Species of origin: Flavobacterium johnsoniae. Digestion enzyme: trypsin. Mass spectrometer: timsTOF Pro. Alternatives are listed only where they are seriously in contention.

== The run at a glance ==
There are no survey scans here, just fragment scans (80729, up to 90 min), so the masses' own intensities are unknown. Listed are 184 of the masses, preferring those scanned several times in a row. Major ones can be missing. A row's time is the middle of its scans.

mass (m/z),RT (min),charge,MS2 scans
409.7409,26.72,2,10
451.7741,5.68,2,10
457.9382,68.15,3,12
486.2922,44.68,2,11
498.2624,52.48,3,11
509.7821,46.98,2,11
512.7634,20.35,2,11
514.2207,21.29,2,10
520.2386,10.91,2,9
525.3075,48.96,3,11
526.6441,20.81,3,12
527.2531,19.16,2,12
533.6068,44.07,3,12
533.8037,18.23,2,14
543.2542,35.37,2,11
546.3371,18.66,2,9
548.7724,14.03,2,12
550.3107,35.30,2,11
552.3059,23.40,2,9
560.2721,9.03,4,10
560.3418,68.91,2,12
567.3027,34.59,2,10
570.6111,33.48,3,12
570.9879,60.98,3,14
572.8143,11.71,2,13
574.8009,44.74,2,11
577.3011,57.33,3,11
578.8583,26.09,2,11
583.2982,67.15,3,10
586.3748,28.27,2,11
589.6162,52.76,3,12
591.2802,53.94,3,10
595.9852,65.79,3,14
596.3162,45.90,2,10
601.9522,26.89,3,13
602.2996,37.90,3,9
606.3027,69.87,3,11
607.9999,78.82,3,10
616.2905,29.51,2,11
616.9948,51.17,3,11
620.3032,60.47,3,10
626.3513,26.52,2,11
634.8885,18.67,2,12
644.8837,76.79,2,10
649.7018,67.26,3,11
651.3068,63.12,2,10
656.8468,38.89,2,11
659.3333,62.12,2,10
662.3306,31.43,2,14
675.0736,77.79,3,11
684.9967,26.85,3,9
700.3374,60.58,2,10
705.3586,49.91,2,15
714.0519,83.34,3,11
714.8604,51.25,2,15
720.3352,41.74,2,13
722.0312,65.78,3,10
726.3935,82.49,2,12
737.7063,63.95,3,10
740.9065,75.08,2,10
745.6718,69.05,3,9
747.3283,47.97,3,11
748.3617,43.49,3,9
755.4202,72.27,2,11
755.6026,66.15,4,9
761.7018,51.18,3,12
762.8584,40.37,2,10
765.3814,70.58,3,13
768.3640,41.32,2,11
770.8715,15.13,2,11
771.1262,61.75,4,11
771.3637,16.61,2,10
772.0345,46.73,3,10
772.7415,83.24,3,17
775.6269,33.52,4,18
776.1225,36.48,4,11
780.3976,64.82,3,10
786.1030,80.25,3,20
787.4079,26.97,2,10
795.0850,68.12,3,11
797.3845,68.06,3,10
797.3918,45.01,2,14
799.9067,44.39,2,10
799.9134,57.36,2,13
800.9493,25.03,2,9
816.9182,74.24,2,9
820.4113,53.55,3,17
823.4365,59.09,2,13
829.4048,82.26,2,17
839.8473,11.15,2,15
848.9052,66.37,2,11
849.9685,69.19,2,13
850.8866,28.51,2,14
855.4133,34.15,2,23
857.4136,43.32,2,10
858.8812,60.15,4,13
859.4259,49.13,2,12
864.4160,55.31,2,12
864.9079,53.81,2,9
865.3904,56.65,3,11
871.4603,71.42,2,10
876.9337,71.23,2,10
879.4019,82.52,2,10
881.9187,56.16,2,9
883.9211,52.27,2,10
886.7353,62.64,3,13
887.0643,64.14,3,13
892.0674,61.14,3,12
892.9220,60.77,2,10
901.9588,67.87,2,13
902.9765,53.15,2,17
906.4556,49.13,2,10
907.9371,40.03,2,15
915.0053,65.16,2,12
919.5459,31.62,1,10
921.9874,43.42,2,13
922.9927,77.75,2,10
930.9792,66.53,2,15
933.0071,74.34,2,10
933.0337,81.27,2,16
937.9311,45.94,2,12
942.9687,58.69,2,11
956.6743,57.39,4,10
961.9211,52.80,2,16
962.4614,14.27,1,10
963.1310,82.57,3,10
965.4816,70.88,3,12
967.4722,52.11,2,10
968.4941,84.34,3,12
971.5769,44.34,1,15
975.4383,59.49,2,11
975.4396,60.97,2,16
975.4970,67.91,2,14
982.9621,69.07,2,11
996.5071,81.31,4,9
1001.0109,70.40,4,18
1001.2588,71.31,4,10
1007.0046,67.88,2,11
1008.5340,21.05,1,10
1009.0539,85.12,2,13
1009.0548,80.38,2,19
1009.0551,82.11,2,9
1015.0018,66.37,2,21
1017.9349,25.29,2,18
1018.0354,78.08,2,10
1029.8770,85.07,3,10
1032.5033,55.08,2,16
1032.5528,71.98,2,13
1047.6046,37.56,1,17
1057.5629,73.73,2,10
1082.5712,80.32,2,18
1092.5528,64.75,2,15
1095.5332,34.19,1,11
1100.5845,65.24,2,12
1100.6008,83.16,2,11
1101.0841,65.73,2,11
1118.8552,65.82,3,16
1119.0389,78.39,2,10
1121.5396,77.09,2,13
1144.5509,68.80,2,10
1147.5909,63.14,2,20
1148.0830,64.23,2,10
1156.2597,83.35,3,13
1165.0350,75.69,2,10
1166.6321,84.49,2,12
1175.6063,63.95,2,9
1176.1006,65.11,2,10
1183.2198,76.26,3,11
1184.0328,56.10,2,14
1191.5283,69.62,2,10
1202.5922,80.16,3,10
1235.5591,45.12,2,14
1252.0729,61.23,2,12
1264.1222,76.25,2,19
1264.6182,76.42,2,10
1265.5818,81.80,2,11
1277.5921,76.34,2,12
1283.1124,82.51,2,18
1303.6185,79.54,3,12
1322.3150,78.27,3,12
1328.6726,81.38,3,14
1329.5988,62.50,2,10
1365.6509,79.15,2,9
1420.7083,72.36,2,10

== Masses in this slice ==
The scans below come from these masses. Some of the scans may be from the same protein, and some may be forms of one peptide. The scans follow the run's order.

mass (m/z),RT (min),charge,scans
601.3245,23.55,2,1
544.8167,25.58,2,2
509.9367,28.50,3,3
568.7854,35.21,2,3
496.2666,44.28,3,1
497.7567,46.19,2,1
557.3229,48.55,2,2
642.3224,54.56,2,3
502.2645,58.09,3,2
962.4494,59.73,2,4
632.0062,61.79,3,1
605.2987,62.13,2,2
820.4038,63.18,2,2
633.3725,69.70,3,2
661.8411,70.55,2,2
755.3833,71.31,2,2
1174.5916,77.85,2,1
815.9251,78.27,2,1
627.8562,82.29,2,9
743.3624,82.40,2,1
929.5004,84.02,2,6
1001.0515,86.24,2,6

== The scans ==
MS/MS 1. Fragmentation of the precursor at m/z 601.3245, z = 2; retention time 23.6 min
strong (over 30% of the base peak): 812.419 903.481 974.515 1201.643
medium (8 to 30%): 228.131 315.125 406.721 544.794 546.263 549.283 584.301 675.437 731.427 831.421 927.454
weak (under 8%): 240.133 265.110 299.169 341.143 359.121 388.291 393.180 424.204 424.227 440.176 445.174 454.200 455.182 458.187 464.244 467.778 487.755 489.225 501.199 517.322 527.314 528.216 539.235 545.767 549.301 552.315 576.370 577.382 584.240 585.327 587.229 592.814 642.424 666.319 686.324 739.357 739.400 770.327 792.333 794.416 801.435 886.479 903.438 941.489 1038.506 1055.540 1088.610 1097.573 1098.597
Ranked matches:
  NLAGDDVEKIK (leaning, 65%)
Peak annotations: 974.515: y9+ | 903.481: y8+ | 1201.643: prec+ | 731.427: y6+ | 228.131: b2+ | 359.121: int AGDD | 487.755: y9++ | 592.814: prec-NH3++ | 299.169: b3+ | 454.200: b5-NH3+ | 1055.540: b10+ | 1038.506: b10-NH3+ | 388.291: y3+

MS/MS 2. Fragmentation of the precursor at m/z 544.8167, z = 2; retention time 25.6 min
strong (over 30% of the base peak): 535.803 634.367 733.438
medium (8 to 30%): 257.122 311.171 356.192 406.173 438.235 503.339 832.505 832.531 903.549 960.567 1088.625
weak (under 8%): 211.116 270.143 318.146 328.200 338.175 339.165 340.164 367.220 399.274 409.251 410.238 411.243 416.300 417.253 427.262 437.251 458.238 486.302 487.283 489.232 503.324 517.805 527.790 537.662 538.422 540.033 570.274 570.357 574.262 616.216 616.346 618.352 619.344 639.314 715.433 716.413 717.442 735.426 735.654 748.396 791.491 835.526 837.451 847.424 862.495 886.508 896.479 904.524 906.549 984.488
Ranked matches:
  QGAVVMSLKR (confident, 99%)
Peak annotations: 535.803: prec-H2O++ | 634.367: y5+ | 733.438: y6+ | 1088.625: prec+ | 832.505: y7+ | 903.549: y8+ | 960.567: y9+ | 438.235: b5-NH3+ | 257.122: b3+ | 356.192: b4+ | 503.324: y4+ | 399.274: y3-NH3+ | 416.300: y3+ | 716.413: y6-NH3+ | 715.433: y6-H2O+ | 339.165: b4-NH3+ | 367.220: y6++ | 486.302: y4-NH3+ | 437.251: b5-H2O+ | 318.146: int VMS | 886.508: y8-NH3+

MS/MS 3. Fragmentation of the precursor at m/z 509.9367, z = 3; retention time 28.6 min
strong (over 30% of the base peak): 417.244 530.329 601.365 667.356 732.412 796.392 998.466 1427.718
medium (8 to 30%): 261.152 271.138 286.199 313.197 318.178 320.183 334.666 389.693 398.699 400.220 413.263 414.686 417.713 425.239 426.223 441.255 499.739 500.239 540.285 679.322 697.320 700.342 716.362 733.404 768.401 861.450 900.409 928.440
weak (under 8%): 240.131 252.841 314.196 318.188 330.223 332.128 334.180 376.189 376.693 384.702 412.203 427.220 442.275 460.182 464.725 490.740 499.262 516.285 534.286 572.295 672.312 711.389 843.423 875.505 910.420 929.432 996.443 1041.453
Ranked matches:
  VGRQPEEMAIVGNK (confident, 99%)
Peak annotations: 601.365: y6+ | 417.244: y4+ | 796.392: b7+ | 530.329: y5+ | 998.466: b9+ | 732.412: y7+ | 667.356: b6+ | 318.178: y3+ | 861.450: y8+ | 441.255: b4+ | 499.739: b9++ | 313.197: b3+ | 398.699: b7++ | 400.220: y4-NH3+ | 261.152: y2+ | 413.263: a4+ | 271.138: int VGN | 768.401: a7+ | 389.693: b7-H2O++ | 334.180: b6++ | 490.740: b9-H2O++ | 910.420: b8-NH3+ | 332.128: int EMA

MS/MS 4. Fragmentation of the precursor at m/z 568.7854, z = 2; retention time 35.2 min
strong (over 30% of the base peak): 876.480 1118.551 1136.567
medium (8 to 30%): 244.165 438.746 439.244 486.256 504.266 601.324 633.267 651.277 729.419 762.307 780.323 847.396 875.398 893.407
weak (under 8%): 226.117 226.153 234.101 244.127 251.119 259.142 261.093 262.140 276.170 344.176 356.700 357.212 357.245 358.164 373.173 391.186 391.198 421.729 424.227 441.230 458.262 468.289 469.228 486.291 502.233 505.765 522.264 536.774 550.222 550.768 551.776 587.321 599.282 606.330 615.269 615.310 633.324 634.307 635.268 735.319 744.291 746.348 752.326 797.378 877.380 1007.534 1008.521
Ranked matches:
  EMFKDEIPK (confident, 99%)
Peak annotations: 1136.567: prec+ | 876.480: y7+ | 893.407: b7+ | 780.323: b6+ | 729.419: y6+ | 486.256: int KDEI | 601.324: y5+ | 875.398: b7-H2O+ | 633.267: b5-H2O+ | 762.307: b6-H2O+ | 244.165: y2+ | 438.746: y7++ | 651.277: b5+ | 504.266: y8++ | 226.153: y2-H2O+ | 261.093: b2+ | 356.700: y6-NH3++ | 468.289: y4-H2O+ | 357.245: y3+ | 391.198: int FKD | 1007.534: y8+ | 373.173: int KDE | 486.291: y4+ | 752.326: a6+

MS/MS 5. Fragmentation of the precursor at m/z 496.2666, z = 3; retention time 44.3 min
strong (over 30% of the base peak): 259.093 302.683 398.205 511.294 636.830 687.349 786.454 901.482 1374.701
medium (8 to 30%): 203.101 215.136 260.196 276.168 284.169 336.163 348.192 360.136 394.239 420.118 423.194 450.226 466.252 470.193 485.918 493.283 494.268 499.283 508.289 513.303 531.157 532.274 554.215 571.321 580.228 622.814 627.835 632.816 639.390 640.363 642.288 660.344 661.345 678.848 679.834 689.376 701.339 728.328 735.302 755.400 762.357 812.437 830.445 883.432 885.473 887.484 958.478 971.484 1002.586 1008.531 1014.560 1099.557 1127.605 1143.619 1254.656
Ranked matches:
  LTEELDFKLNHK (confident, 99%)
Peak annotations: 687.349: y11++ | 636.830: y10++ | 786.454: y6+ | 511.294: y4+ | 398.205: y3+ | 901.482: y7+ | 215.136: b2+ | 499.283: y8-NH3++ | 627.835: y10-H2O++ | 494.268: y4-NH3+ | 360.136: int TEE | 284.169: y2+ | 493.283: y4-H2O+ | 639.390: y5+ | 678.848: y11-NH3++ | 1254.656: y10-H2O+ | 1143.619: y9+ | 701.339: b6+ | 958.478: b8-H2O+ | 1014.560: y8+

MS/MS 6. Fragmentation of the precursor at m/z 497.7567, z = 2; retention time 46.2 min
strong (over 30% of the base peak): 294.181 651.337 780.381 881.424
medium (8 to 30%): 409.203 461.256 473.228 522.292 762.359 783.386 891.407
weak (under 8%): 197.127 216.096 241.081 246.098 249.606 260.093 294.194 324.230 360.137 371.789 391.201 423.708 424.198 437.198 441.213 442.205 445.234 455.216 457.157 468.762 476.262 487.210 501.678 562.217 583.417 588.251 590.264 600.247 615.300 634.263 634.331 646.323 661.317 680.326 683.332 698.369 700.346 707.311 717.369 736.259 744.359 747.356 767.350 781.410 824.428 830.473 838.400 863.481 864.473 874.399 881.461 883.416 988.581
Relative to scan 5, the neutral mass is about 492.28 Da lighter. Moved by the same mass, divided by the ion's charge: scan 5's y6+ to 294.181 (y2+ here), y7+ to 409.203 (y3+ here), y8+ to 522.292 (y4+ here), y9+ to 651.337 (y5+ here), y11++ to 441.213 (y7++ here).
Ranked matches:
  LTEELDFK (confident, 99%)
Peak annotations: 881.424: y7+ | 780.381: y6+ | 651.337: y5+ | 294.181: y2+ | 522.292: y4+ | 409.203: y3+ | 473.228: b4+ | 762.359: y6-H2O+ | 360.137: int TEE | 683.332: b6-H2O+ | 197.127: b2-H2O+ | 441.213: y7++ | 455.216: b4-H2O+ | 391.201: y3-H2O+

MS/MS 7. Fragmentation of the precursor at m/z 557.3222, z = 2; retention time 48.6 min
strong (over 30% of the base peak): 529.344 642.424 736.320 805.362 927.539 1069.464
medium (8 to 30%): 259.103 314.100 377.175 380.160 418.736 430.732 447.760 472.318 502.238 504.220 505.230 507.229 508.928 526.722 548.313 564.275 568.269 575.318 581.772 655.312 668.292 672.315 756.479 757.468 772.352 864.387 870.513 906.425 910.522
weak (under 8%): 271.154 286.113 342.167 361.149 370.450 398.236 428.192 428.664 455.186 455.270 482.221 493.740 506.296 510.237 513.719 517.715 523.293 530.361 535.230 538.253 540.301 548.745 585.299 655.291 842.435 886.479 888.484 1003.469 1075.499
Ranked matches:
  SVGNNIGIAIR (confident, 99%)
Peak annotations: 529.344: y5+ | 927.539: y9+ | 642.424: y6+ | 548.313: prec-H2O++ | 568.269: b6-NH3+ | 756.479: y7+ | 910.522: y9-NH3+ | 870.513: y8+ | 472.318: y4+ | 585.299: b6+ | 398.236: int NIGI | 286.113: int GNN | 455.186: b5-NH3+

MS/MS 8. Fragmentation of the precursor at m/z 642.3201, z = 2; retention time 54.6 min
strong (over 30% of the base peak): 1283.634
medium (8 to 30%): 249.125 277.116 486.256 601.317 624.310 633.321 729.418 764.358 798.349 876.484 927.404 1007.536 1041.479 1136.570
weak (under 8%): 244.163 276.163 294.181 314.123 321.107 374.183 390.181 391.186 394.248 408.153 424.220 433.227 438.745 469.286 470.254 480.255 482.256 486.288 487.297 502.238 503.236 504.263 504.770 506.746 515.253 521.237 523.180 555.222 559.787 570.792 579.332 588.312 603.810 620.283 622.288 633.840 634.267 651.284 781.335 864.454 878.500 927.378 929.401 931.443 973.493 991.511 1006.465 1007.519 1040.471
Compared with scan 4, the neutral mass is about 147.07 Da heavier. The peaks in common include scan 4's y2+, y4+, y5+, y6+, y7+, y7++, y8+ and y8++. Shifted by that mass: that scan's b2+ to 408.153 (b3+ here), b5+ to 798.349 (b6+ here), b6+ to 927.404 (b7+ here), b7+ to 1040.471 (b8+ here).
Ranked matches:
  FEMFKDEIPK (confident, 99%)
Peak annotations: 1283.634: prec+ | 277.116: b2+ | 1136.570: y9+ | 633.321: prec-H2O++ | 876.484: y7+ | 729.418: y6+ | 798.349: b6+ | 249.125: a2+ | 486.256: int KDEI | 927.404: b7+ | 601.317: y5+ | 244.163: y2+ | 1007.519: y8+ | 504.263: y8++ | 559.787: y9-H2O++ | 781.335: b6-NH3+ | 486.288: y4+ | 408.153: b3+ | 438.745: y7++ | 1040.471: b8+ | 555.222: b4+

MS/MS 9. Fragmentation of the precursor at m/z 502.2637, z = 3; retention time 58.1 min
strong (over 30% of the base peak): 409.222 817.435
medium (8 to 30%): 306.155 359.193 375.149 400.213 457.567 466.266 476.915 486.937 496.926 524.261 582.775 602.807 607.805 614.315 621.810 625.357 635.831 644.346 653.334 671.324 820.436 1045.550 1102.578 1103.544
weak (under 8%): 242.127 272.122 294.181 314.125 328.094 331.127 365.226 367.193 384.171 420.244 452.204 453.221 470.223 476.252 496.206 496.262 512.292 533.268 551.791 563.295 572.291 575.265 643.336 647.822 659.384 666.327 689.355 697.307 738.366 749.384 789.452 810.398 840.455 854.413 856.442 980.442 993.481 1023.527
Ranked matches:
  TVTTGDIPAHFAFK (confident, 99%)
Peak annotations: 817.435: y7+ | 409.222: y7++ | 1102.578: y10+ | 375.149: int TTGD | 524.261: int PAHFA | 306.155: int PAH | 1045.550: y9+ | 359.193: int VTTG | 294.181: y2+ | 512.292: y4+ | 551.791: y10++ | 575.265: b6+ | 453.221: int PAHF | 856.442: b9+ | 496.262: prec-H2O+++ | 993.481: b10+

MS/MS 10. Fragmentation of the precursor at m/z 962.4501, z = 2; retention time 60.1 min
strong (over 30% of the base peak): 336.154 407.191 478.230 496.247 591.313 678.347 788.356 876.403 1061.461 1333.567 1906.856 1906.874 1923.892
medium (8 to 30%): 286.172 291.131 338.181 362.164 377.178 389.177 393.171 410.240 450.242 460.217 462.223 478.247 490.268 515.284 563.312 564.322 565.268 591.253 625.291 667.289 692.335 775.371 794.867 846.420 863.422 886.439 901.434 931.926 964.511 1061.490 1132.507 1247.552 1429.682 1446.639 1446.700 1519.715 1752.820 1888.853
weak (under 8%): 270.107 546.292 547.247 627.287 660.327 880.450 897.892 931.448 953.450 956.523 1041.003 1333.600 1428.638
Ranked matches: no peptide assigned

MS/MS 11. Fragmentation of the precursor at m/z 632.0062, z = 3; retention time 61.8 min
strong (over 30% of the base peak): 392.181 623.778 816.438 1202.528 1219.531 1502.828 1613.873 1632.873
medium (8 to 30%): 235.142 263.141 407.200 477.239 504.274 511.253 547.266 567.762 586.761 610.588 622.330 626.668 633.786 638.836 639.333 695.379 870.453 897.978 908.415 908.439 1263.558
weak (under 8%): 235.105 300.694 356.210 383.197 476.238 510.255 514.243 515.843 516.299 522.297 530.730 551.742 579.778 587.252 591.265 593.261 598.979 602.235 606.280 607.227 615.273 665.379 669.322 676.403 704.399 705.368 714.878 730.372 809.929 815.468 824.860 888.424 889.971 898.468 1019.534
Ranked matches:
  VYELIALSHHNLDIEK (confident, 99%)
Peak annotations: 1502.828: y13+ | 816.438: y14++ | 1613.873: y14-H2O+ | 392.181: b3+ | 639.333: b11++ | 695.379: y12++ | 504.274: y4+ | 263.141: b2+ | 638.836: y11++ | 897.978: y15++ | 235.142: a2+ | 809.929: b14++

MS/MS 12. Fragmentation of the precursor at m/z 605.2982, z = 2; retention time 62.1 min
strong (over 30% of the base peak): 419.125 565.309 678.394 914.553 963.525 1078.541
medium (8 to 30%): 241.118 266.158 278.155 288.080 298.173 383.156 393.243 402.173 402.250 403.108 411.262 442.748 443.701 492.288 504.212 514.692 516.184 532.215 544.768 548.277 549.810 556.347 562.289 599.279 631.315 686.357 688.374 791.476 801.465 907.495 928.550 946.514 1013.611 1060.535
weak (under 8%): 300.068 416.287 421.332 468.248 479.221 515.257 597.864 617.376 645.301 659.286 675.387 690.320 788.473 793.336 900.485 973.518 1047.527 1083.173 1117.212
Ranked matches:
  MDGDLIYNLR (confident, 99%)
Peak annotations: 565.309: y4+ | 678.394: y5+ | 419.125: b4+ | 963.525: y8+ | 1078.541: y9+ | 504.212: a5+ | 791.476: y6+ | 1060.535: y9-H2O+ | 532.215: b5+ | 946.514: y8-NH3+ | 548.277: y4-NH3+ | 402.250: y3+ | 645.301: b6+

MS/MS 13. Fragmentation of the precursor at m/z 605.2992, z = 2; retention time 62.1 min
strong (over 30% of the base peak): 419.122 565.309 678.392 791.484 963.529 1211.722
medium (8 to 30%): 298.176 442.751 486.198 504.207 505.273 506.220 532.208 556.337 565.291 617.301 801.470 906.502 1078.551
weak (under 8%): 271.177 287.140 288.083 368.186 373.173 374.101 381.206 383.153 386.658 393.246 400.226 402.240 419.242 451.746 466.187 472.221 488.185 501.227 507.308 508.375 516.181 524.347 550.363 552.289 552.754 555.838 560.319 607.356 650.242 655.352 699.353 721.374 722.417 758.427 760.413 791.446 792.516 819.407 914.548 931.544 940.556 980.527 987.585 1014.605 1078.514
The same precursor as scan 12 and at about the same time. The peaks in common include scan 12's b4+, b5+, y4+, y5+, y8+ and y9+.
Ranked matches:
  MDGDLIYNLR (confident, 99%)
Peak annotations: 565.309: y4+ | 678.392: y5+ | 963.529: y8+ | 419.122: b4+ | 1078.551: y9+ | 532.208: b5+ | 906.502: y7+ | 288.083: int DGD | 271.177: y2-NH3+

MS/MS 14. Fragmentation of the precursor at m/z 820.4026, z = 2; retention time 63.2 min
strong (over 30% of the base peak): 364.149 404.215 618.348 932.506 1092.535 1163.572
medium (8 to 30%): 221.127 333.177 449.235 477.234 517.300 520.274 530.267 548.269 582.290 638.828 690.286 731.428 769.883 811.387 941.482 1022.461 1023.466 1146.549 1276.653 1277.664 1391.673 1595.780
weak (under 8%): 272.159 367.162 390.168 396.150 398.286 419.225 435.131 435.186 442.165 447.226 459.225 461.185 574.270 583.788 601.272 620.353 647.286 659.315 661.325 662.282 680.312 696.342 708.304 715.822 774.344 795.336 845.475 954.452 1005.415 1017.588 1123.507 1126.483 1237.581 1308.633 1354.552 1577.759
Ranked matches:
  TFDIAC(cam)SNITIAGEK (confident, 99%)
Peak annotations: 364.149: b3+ | 1092.535: y10+ | 1163.572: y11+ | 932.506: y9+ | 404.215: y4+ | 618.348: y6+ | 477.234: b4+ | 548.269: b5+ | 333.177: y3+ | 638.828: y12++ | 517.300: y5+ | 520.274: a5+ | 582.290: y11++ | 530.267: b5-H2O+ | 221.127: a2+ | 1023.466: b9+ isotope | 1277.664: y12+ isotope | 1146.549: y11-NH3+ | 690.286: b6-H2O+ | 1022.461: b9+ | 731.428: y7+ | 1276.653: y12+ | 769.883: y14++ | 1391.673: y13+ | 811.387: prec-H2O++ | 696.342: y13++ | 447.226: int FDIA | 795.336: b7+ | 845.475: y8+ | 1123.507: b10+ | 708.304: b6+ | 680.312: a6+ | 459.225: b4-H2O+

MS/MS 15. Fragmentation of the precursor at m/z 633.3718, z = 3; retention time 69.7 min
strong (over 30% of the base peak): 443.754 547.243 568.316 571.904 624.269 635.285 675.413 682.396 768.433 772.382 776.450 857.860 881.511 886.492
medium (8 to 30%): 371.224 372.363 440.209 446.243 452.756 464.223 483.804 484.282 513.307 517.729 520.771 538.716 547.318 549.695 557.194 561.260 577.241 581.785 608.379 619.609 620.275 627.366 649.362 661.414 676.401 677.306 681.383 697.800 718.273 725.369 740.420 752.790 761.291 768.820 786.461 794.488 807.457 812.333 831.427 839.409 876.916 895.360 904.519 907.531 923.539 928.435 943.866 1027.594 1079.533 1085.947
Ranked matches:
  SIKPINDIIQTSNIITK (fairly confident, 90%)
Peak annotations: 768.433: b7+ | 776.450: y7+ | 881.511: b8+ | 443.754: y8-H2O++ | 886.492: y8-H2O+ | 675.413: y6+ | 452.756: y8++ | 627.366: prec-H2O+++ | 904.519: y8+

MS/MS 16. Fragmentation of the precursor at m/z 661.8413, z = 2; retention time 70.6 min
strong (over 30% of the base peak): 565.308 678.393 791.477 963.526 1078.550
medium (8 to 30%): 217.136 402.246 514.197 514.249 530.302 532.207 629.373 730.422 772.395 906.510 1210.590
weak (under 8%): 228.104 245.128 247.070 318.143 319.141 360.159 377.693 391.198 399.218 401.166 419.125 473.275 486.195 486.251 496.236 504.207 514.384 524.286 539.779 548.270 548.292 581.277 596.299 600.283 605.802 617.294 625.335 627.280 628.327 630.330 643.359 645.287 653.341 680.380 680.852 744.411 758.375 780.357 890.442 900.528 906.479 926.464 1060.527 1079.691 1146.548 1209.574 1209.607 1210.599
Compared with scan 13, this peptide measures about 113.08 Da heavier. Shared peaks include that scan's y4+, y5+, y7+, y8+ and y9+. Moved by the same mass: that scan's b4+ to 532.207 (b5+ here), b5+ to 645.287 (b6+ here).
Ranked matches:
  LMDGDLIYNLR (confident, 99%)
Peak annotations: 1078.550: y9+ | 565.308: y4+ | 678.393: y5+ | 791.477: y6+ | 963.526: y8+ | 402.246: y3+ | 532.207: b5+ | 906.510: y7+ | 514.197: b5-H2O+ | 217.136: a2+ | 360.159: b3+ | 645.287: b6+ | 419.125: int MDGD | 617.294: a6+ | 401.166: int DGDL | 627.280: b6-H2O+ | 391.198: int IYN | 758.375: b7+ | 596.299: y10-H2O++ | 539.779: y9++

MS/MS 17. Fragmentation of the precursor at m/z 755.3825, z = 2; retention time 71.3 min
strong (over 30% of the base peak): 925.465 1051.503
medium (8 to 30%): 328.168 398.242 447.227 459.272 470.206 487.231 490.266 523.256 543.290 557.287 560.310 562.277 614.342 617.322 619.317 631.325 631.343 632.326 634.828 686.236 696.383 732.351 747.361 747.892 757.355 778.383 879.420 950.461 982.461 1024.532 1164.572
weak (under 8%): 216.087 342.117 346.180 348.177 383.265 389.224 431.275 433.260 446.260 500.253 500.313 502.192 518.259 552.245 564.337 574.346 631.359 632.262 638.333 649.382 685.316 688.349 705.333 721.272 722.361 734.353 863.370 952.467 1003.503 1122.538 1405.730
Ranked matches:
  MTIITAFDGNDAIK (confident, 99%)
Peak annotations: 1051.503: y10+ | 879.420: y8+ | 732.351: y7+ | 950.461: b9+ | 617.322: y6+ | 328.168: b3-H2O+ | 631.343: b6+ | 560.310: b5+ | 459.272: b4+ | 1164.572: y11+ | 346.180: b3+ | 446.260: y4+

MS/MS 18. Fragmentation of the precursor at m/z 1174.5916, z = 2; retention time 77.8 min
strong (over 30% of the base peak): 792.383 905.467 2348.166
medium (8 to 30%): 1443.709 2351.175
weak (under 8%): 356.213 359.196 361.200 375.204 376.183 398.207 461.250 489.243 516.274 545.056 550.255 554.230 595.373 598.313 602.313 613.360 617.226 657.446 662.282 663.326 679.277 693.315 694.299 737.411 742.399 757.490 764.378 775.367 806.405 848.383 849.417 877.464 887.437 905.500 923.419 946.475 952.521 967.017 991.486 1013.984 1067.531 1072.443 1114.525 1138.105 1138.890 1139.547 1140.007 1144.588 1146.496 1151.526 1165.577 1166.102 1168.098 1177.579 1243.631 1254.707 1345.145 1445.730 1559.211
Ranked matches:
  VGTYEELIPTADLVC(cam)NLTPDK (fairly confident, 90%)
Peak annotations: 905.467: b8+ | 792.383: b7+ | 550.255: b5+ | 946.475: y8+ | 359.196: y3+

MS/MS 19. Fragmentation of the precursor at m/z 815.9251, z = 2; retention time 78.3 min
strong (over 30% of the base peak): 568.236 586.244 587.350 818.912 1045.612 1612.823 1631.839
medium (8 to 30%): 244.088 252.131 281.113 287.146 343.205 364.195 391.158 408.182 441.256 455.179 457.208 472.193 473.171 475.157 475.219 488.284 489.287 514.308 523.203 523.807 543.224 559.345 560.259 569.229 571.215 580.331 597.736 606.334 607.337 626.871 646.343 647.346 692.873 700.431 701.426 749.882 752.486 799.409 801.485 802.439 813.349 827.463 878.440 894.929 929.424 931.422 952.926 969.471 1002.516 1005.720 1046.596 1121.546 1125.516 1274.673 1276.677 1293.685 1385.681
Ranked matches:
  ENIDNPFTIVELAR (confident, 99%)
Peak annotations: 1045.612: y9+ | 587.350: y5+ | 586.244: b5+ | 568.236: b5-H2O+ | 569.229: b5-NH3+ | 700.431: y6+ | 580.331: y10++ | 931.422: b8+ | 455.179: b4-NH3+ | 1274.673: y11+ | 514.308: y9-H2O++ | 801.485: y7+ | 488.284: y4+ | 813.349: b7-NH3+ | 1385.681: b12+ | 457.208: int NIDN

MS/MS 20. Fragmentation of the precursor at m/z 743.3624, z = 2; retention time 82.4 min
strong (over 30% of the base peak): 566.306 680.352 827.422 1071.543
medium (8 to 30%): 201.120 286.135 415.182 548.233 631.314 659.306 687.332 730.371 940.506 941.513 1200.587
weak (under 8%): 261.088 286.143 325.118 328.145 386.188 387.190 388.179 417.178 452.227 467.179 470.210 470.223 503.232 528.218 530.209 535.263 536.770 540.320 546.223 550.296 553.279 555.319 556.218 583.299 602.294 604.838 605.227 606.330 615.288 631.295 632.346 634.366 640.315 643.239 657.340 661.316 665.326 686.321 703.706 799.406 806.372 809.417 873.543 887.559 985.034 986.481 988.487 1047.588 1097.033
Ranked matches:
  GDLEMIFNPFFR (confident, 99%)
Peak annotations: 827.422: y6+ | 566.306: y4+ | 1071.543: y8+ | 680.352: y5+ | 940.506: y7+ | 631.314: a6+ | 659.306: b6+ | 415.182: b4+ | 1200.587: y9+ | 546.223: b5+ | 657.340: y10++ | 286.143: b3+ | 806.372: b7+ | 452.227: y3-NH3+ | 261.088: int EM | 387.190: a4+

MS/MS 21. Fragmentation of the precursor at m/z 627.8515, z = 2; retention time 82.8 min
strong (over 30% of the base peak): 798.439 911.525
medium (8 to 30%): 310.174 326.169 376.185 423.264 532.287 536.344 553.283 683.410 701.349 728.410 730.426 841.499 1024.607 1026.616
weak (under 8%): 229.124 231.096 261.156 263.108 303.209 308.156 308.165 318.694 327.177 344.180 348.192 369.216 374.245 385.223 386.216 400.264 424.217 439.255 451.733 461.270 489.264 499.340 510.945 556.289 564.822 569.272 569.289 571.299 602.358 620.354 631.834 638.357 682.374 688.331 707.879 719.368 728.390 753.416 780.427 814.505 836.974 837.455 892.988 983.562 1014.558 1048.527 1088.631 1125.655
Ranked matches:
  ETILDFILYK (confident, 99%)
Peak annotations: 798.439: y6+ | 911.525: y7+ | 536.344: y4+ | 1024.607: y8+ | 683.410: y5+ | 423.264: y3+ | 310.174: y2+ | 376.185: int LDF | 701.349: b6-H2O+ | 326.169: b3-H2O+ | 344.180: b3+ | 439.255: b4-H2O+ | 1125.655: y9+ | 780.427: y6-H2O+ | 231.096: b2+ | 719.368: b6+ | 374.245: int FIL
Further peaks fit a co-eluting peptide: RLDFPVLAAPAVTFGDITEVPKR (4+, m/z 628.85): 400.264: y3+ | 532.287: b4+ | 728.410: b6+ | 983.562: b9+ | 1014.558: y9+

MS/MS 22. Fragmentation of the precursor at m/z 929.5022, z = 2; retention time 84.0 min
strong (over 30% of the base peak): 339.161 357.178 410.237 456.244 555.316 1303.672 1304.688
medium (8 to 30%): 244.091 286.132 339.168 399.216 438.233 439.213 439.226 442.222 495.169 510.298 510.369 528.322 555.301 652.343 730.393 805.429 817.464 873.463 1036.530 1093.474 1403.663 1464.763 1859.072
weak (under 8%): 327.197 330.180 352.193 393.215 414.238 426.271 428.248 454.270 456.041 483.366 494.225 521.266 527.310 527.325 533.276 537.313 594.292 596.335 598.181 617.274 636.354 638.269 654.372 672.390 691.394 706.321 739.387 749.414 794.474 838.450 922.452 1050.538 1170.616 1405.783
Ranked matches:
  ENIVVPGIYYFIFQR (fairly confident, 90%)
Peak annotations: 456.244: b4+ | 357.178: b3+ | 1303.672: y10+ | 555.316: b5+ | 652.343: y10++ | 1036.530: y7+ | 339.168: b3-H2O+ | 438.233: b4-H2O+ | 244.091: b2+ | 873.463: y6+ | 439.213: b4-NH3+ | 428.248: a4+ | 426.271: int NIVV | 537.313: b5-H2O+ | 594.292: int PGIYY

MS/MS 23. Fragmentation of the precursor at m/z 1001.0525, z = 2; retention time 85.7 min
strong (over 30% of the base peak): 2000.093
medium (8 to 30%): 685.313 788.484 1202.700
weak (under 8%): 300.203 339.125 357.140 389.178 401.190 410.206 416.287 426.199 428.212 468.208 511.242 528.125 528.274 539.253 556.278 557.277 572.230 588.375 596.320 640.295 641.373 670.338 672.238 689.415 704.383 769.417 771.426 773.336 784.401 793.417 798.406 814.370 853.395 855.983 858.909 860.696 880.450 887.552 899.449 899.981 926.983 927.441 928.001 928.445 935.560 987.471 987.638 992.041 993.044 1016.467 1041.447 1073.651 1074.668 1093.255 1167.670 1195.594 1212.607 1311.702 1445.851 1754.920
Ranked matches:
  LAGDAQELESVVVTTALGVK selected as M+1 (fairly confident, 90%)
Peak annotations: 2000.093: prec+ | 788.484: y8+ | 685.313: b7+ | 1202.700: y12+ | 887.552: y9+ | 416.287: y4+ | 1754.920: b18+ | 1073.651: y11+ | 588.375: y6+ | 557.277: b6+ isotope | 992.041: prec-NH3++ | 689.415: y7+ | 928.445: b9+ isotope | 798.406: b8+ | 899.981: y18-NH3++ | 528.274: a6+ | 556.278: b6+ | 428.212: b5+ | 1212.607: b12+ | 1195.594: b12-NH3+ | 410.206: b5-H2O+ | 899.449: a9+ | 1311.702: b13+ | 927.441: b9+ | 539.253: b6-NH3+

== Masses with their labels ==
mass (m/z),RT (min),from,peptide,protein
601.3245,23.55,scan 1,NLAGDDVEKIK (uncertain),"Transcriptional regulator, AraC family (A0A1M5MRK7), if the peptide is right"
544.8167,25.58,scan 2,QGAVVMSLKR,Aspartate kinase (A0A1M5H7T5)
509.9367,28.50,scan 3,VGRQPEEMAIVGNK,Hypothetical lipoprotein (A5FIR7)
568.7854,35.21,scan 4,EMFKDEIPK,UspA domain protein (A5FGE1)
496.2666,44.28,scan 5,LTEELDFKLNHK,Aspartate kinase (A0A1M5H7T5)
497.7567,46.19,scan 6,LTEELDFK,Aspartate kinase (A0A1M5H7T5)
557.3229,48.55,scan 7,SVGNNIGIAIR,histidine kinase (A0A1M5MNF0)
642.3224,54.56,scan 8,FEMFKDEIPK,UspA domain protein (A5FGE1)
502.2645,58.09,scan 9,TVTTGDIPAHFAFK,Hypothetical lipoprotein (A5FIR7)
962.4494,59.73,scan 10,unassigned,-
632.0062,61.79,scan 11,VYELIALSHHNLDIEK,"Transcriptional regulator, AraC family (A0A1M5MRK7)"
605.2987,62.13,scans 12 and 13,MDGDLIYNLR,UspA domain protein (A5FGE1)
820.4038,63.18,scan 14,TFDIAC(cam)SNITIAGEK,Hypothetical lipoprotein (A5FIR7)
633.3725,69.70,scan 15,SIKPINDIIQTSNIITK,histidine kinase (A5FFW7)
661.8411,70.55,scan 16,LMDGDLIYNLR,UspA domain protein (A5FGE1)
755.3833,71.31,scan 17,MTIITAFDGNDAIK,histidine kinase (A0A1M5MNF0)
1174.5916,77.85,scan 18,VGTYEELIPTADLVC(cam)NLTPDK,ilvC
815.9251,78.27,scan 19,ENIDNPFTIVELAR,"Transcriptional regulator, AraC family (A0A1M5MRK7)"
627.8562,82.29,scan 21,ETILDFILYK,UspA domain protein (A5FGE1)
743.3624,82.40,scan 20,GDLEMIFNPFFR,histidine kinase (A5FFW7)
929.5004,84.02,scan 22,ENIVVPGIYYFIFQR,Aspartate kinase (A0A1M5H7T5)
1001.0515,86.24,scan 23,LAGDAQELESVVVTTALGVK selected as M+1,SusC-like TonB-dependent receptor (A5FMY7)

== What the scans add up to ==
- Scans 2, 5, 6 and 22: 4 peptides of Aspartate kinase (SAMN05444388_101735, A0A1M5H7T5). These scans cover residues 50-71 and 165-179 of its 218 residues.
- Scans 3, 9 and 14: 3 peptides of Hypothetical lipoprotein (Fjoh_1874, A5FIR7). These scans cover residues 176-189, 266-280 and 364-377 of its 385 residues.
- Scans 4, 8, 12, 13, 16 and 21: 5 peptides of UspA domain protein (Fjoh_2708, A5FGE1). These scans cover residues 64-73, 92-102 and 227-236 of its 277 residues.
- Scans 7 and 17: 2 peptides of histidine kinase (SAMN05444388_104230, A0A1M5MNF0). These scans cover residues 417-427 and 1091-1104 of its 1189 residues.
- Scans 11 and 19: 2 peptides of Transcriptional regulator, AraC family (SAMN05444388_104269, A0A1M5MRK7). These scans cover residues 202-217 and 239-252 of its 330 residues. Scan 1 may belong here too.
- Scans 15 and 20: 2 peptides of histidine kinase (Fjoh_2879, A5FFW7). These scans cover residues 187-203 and 401-412 of its 466 residues.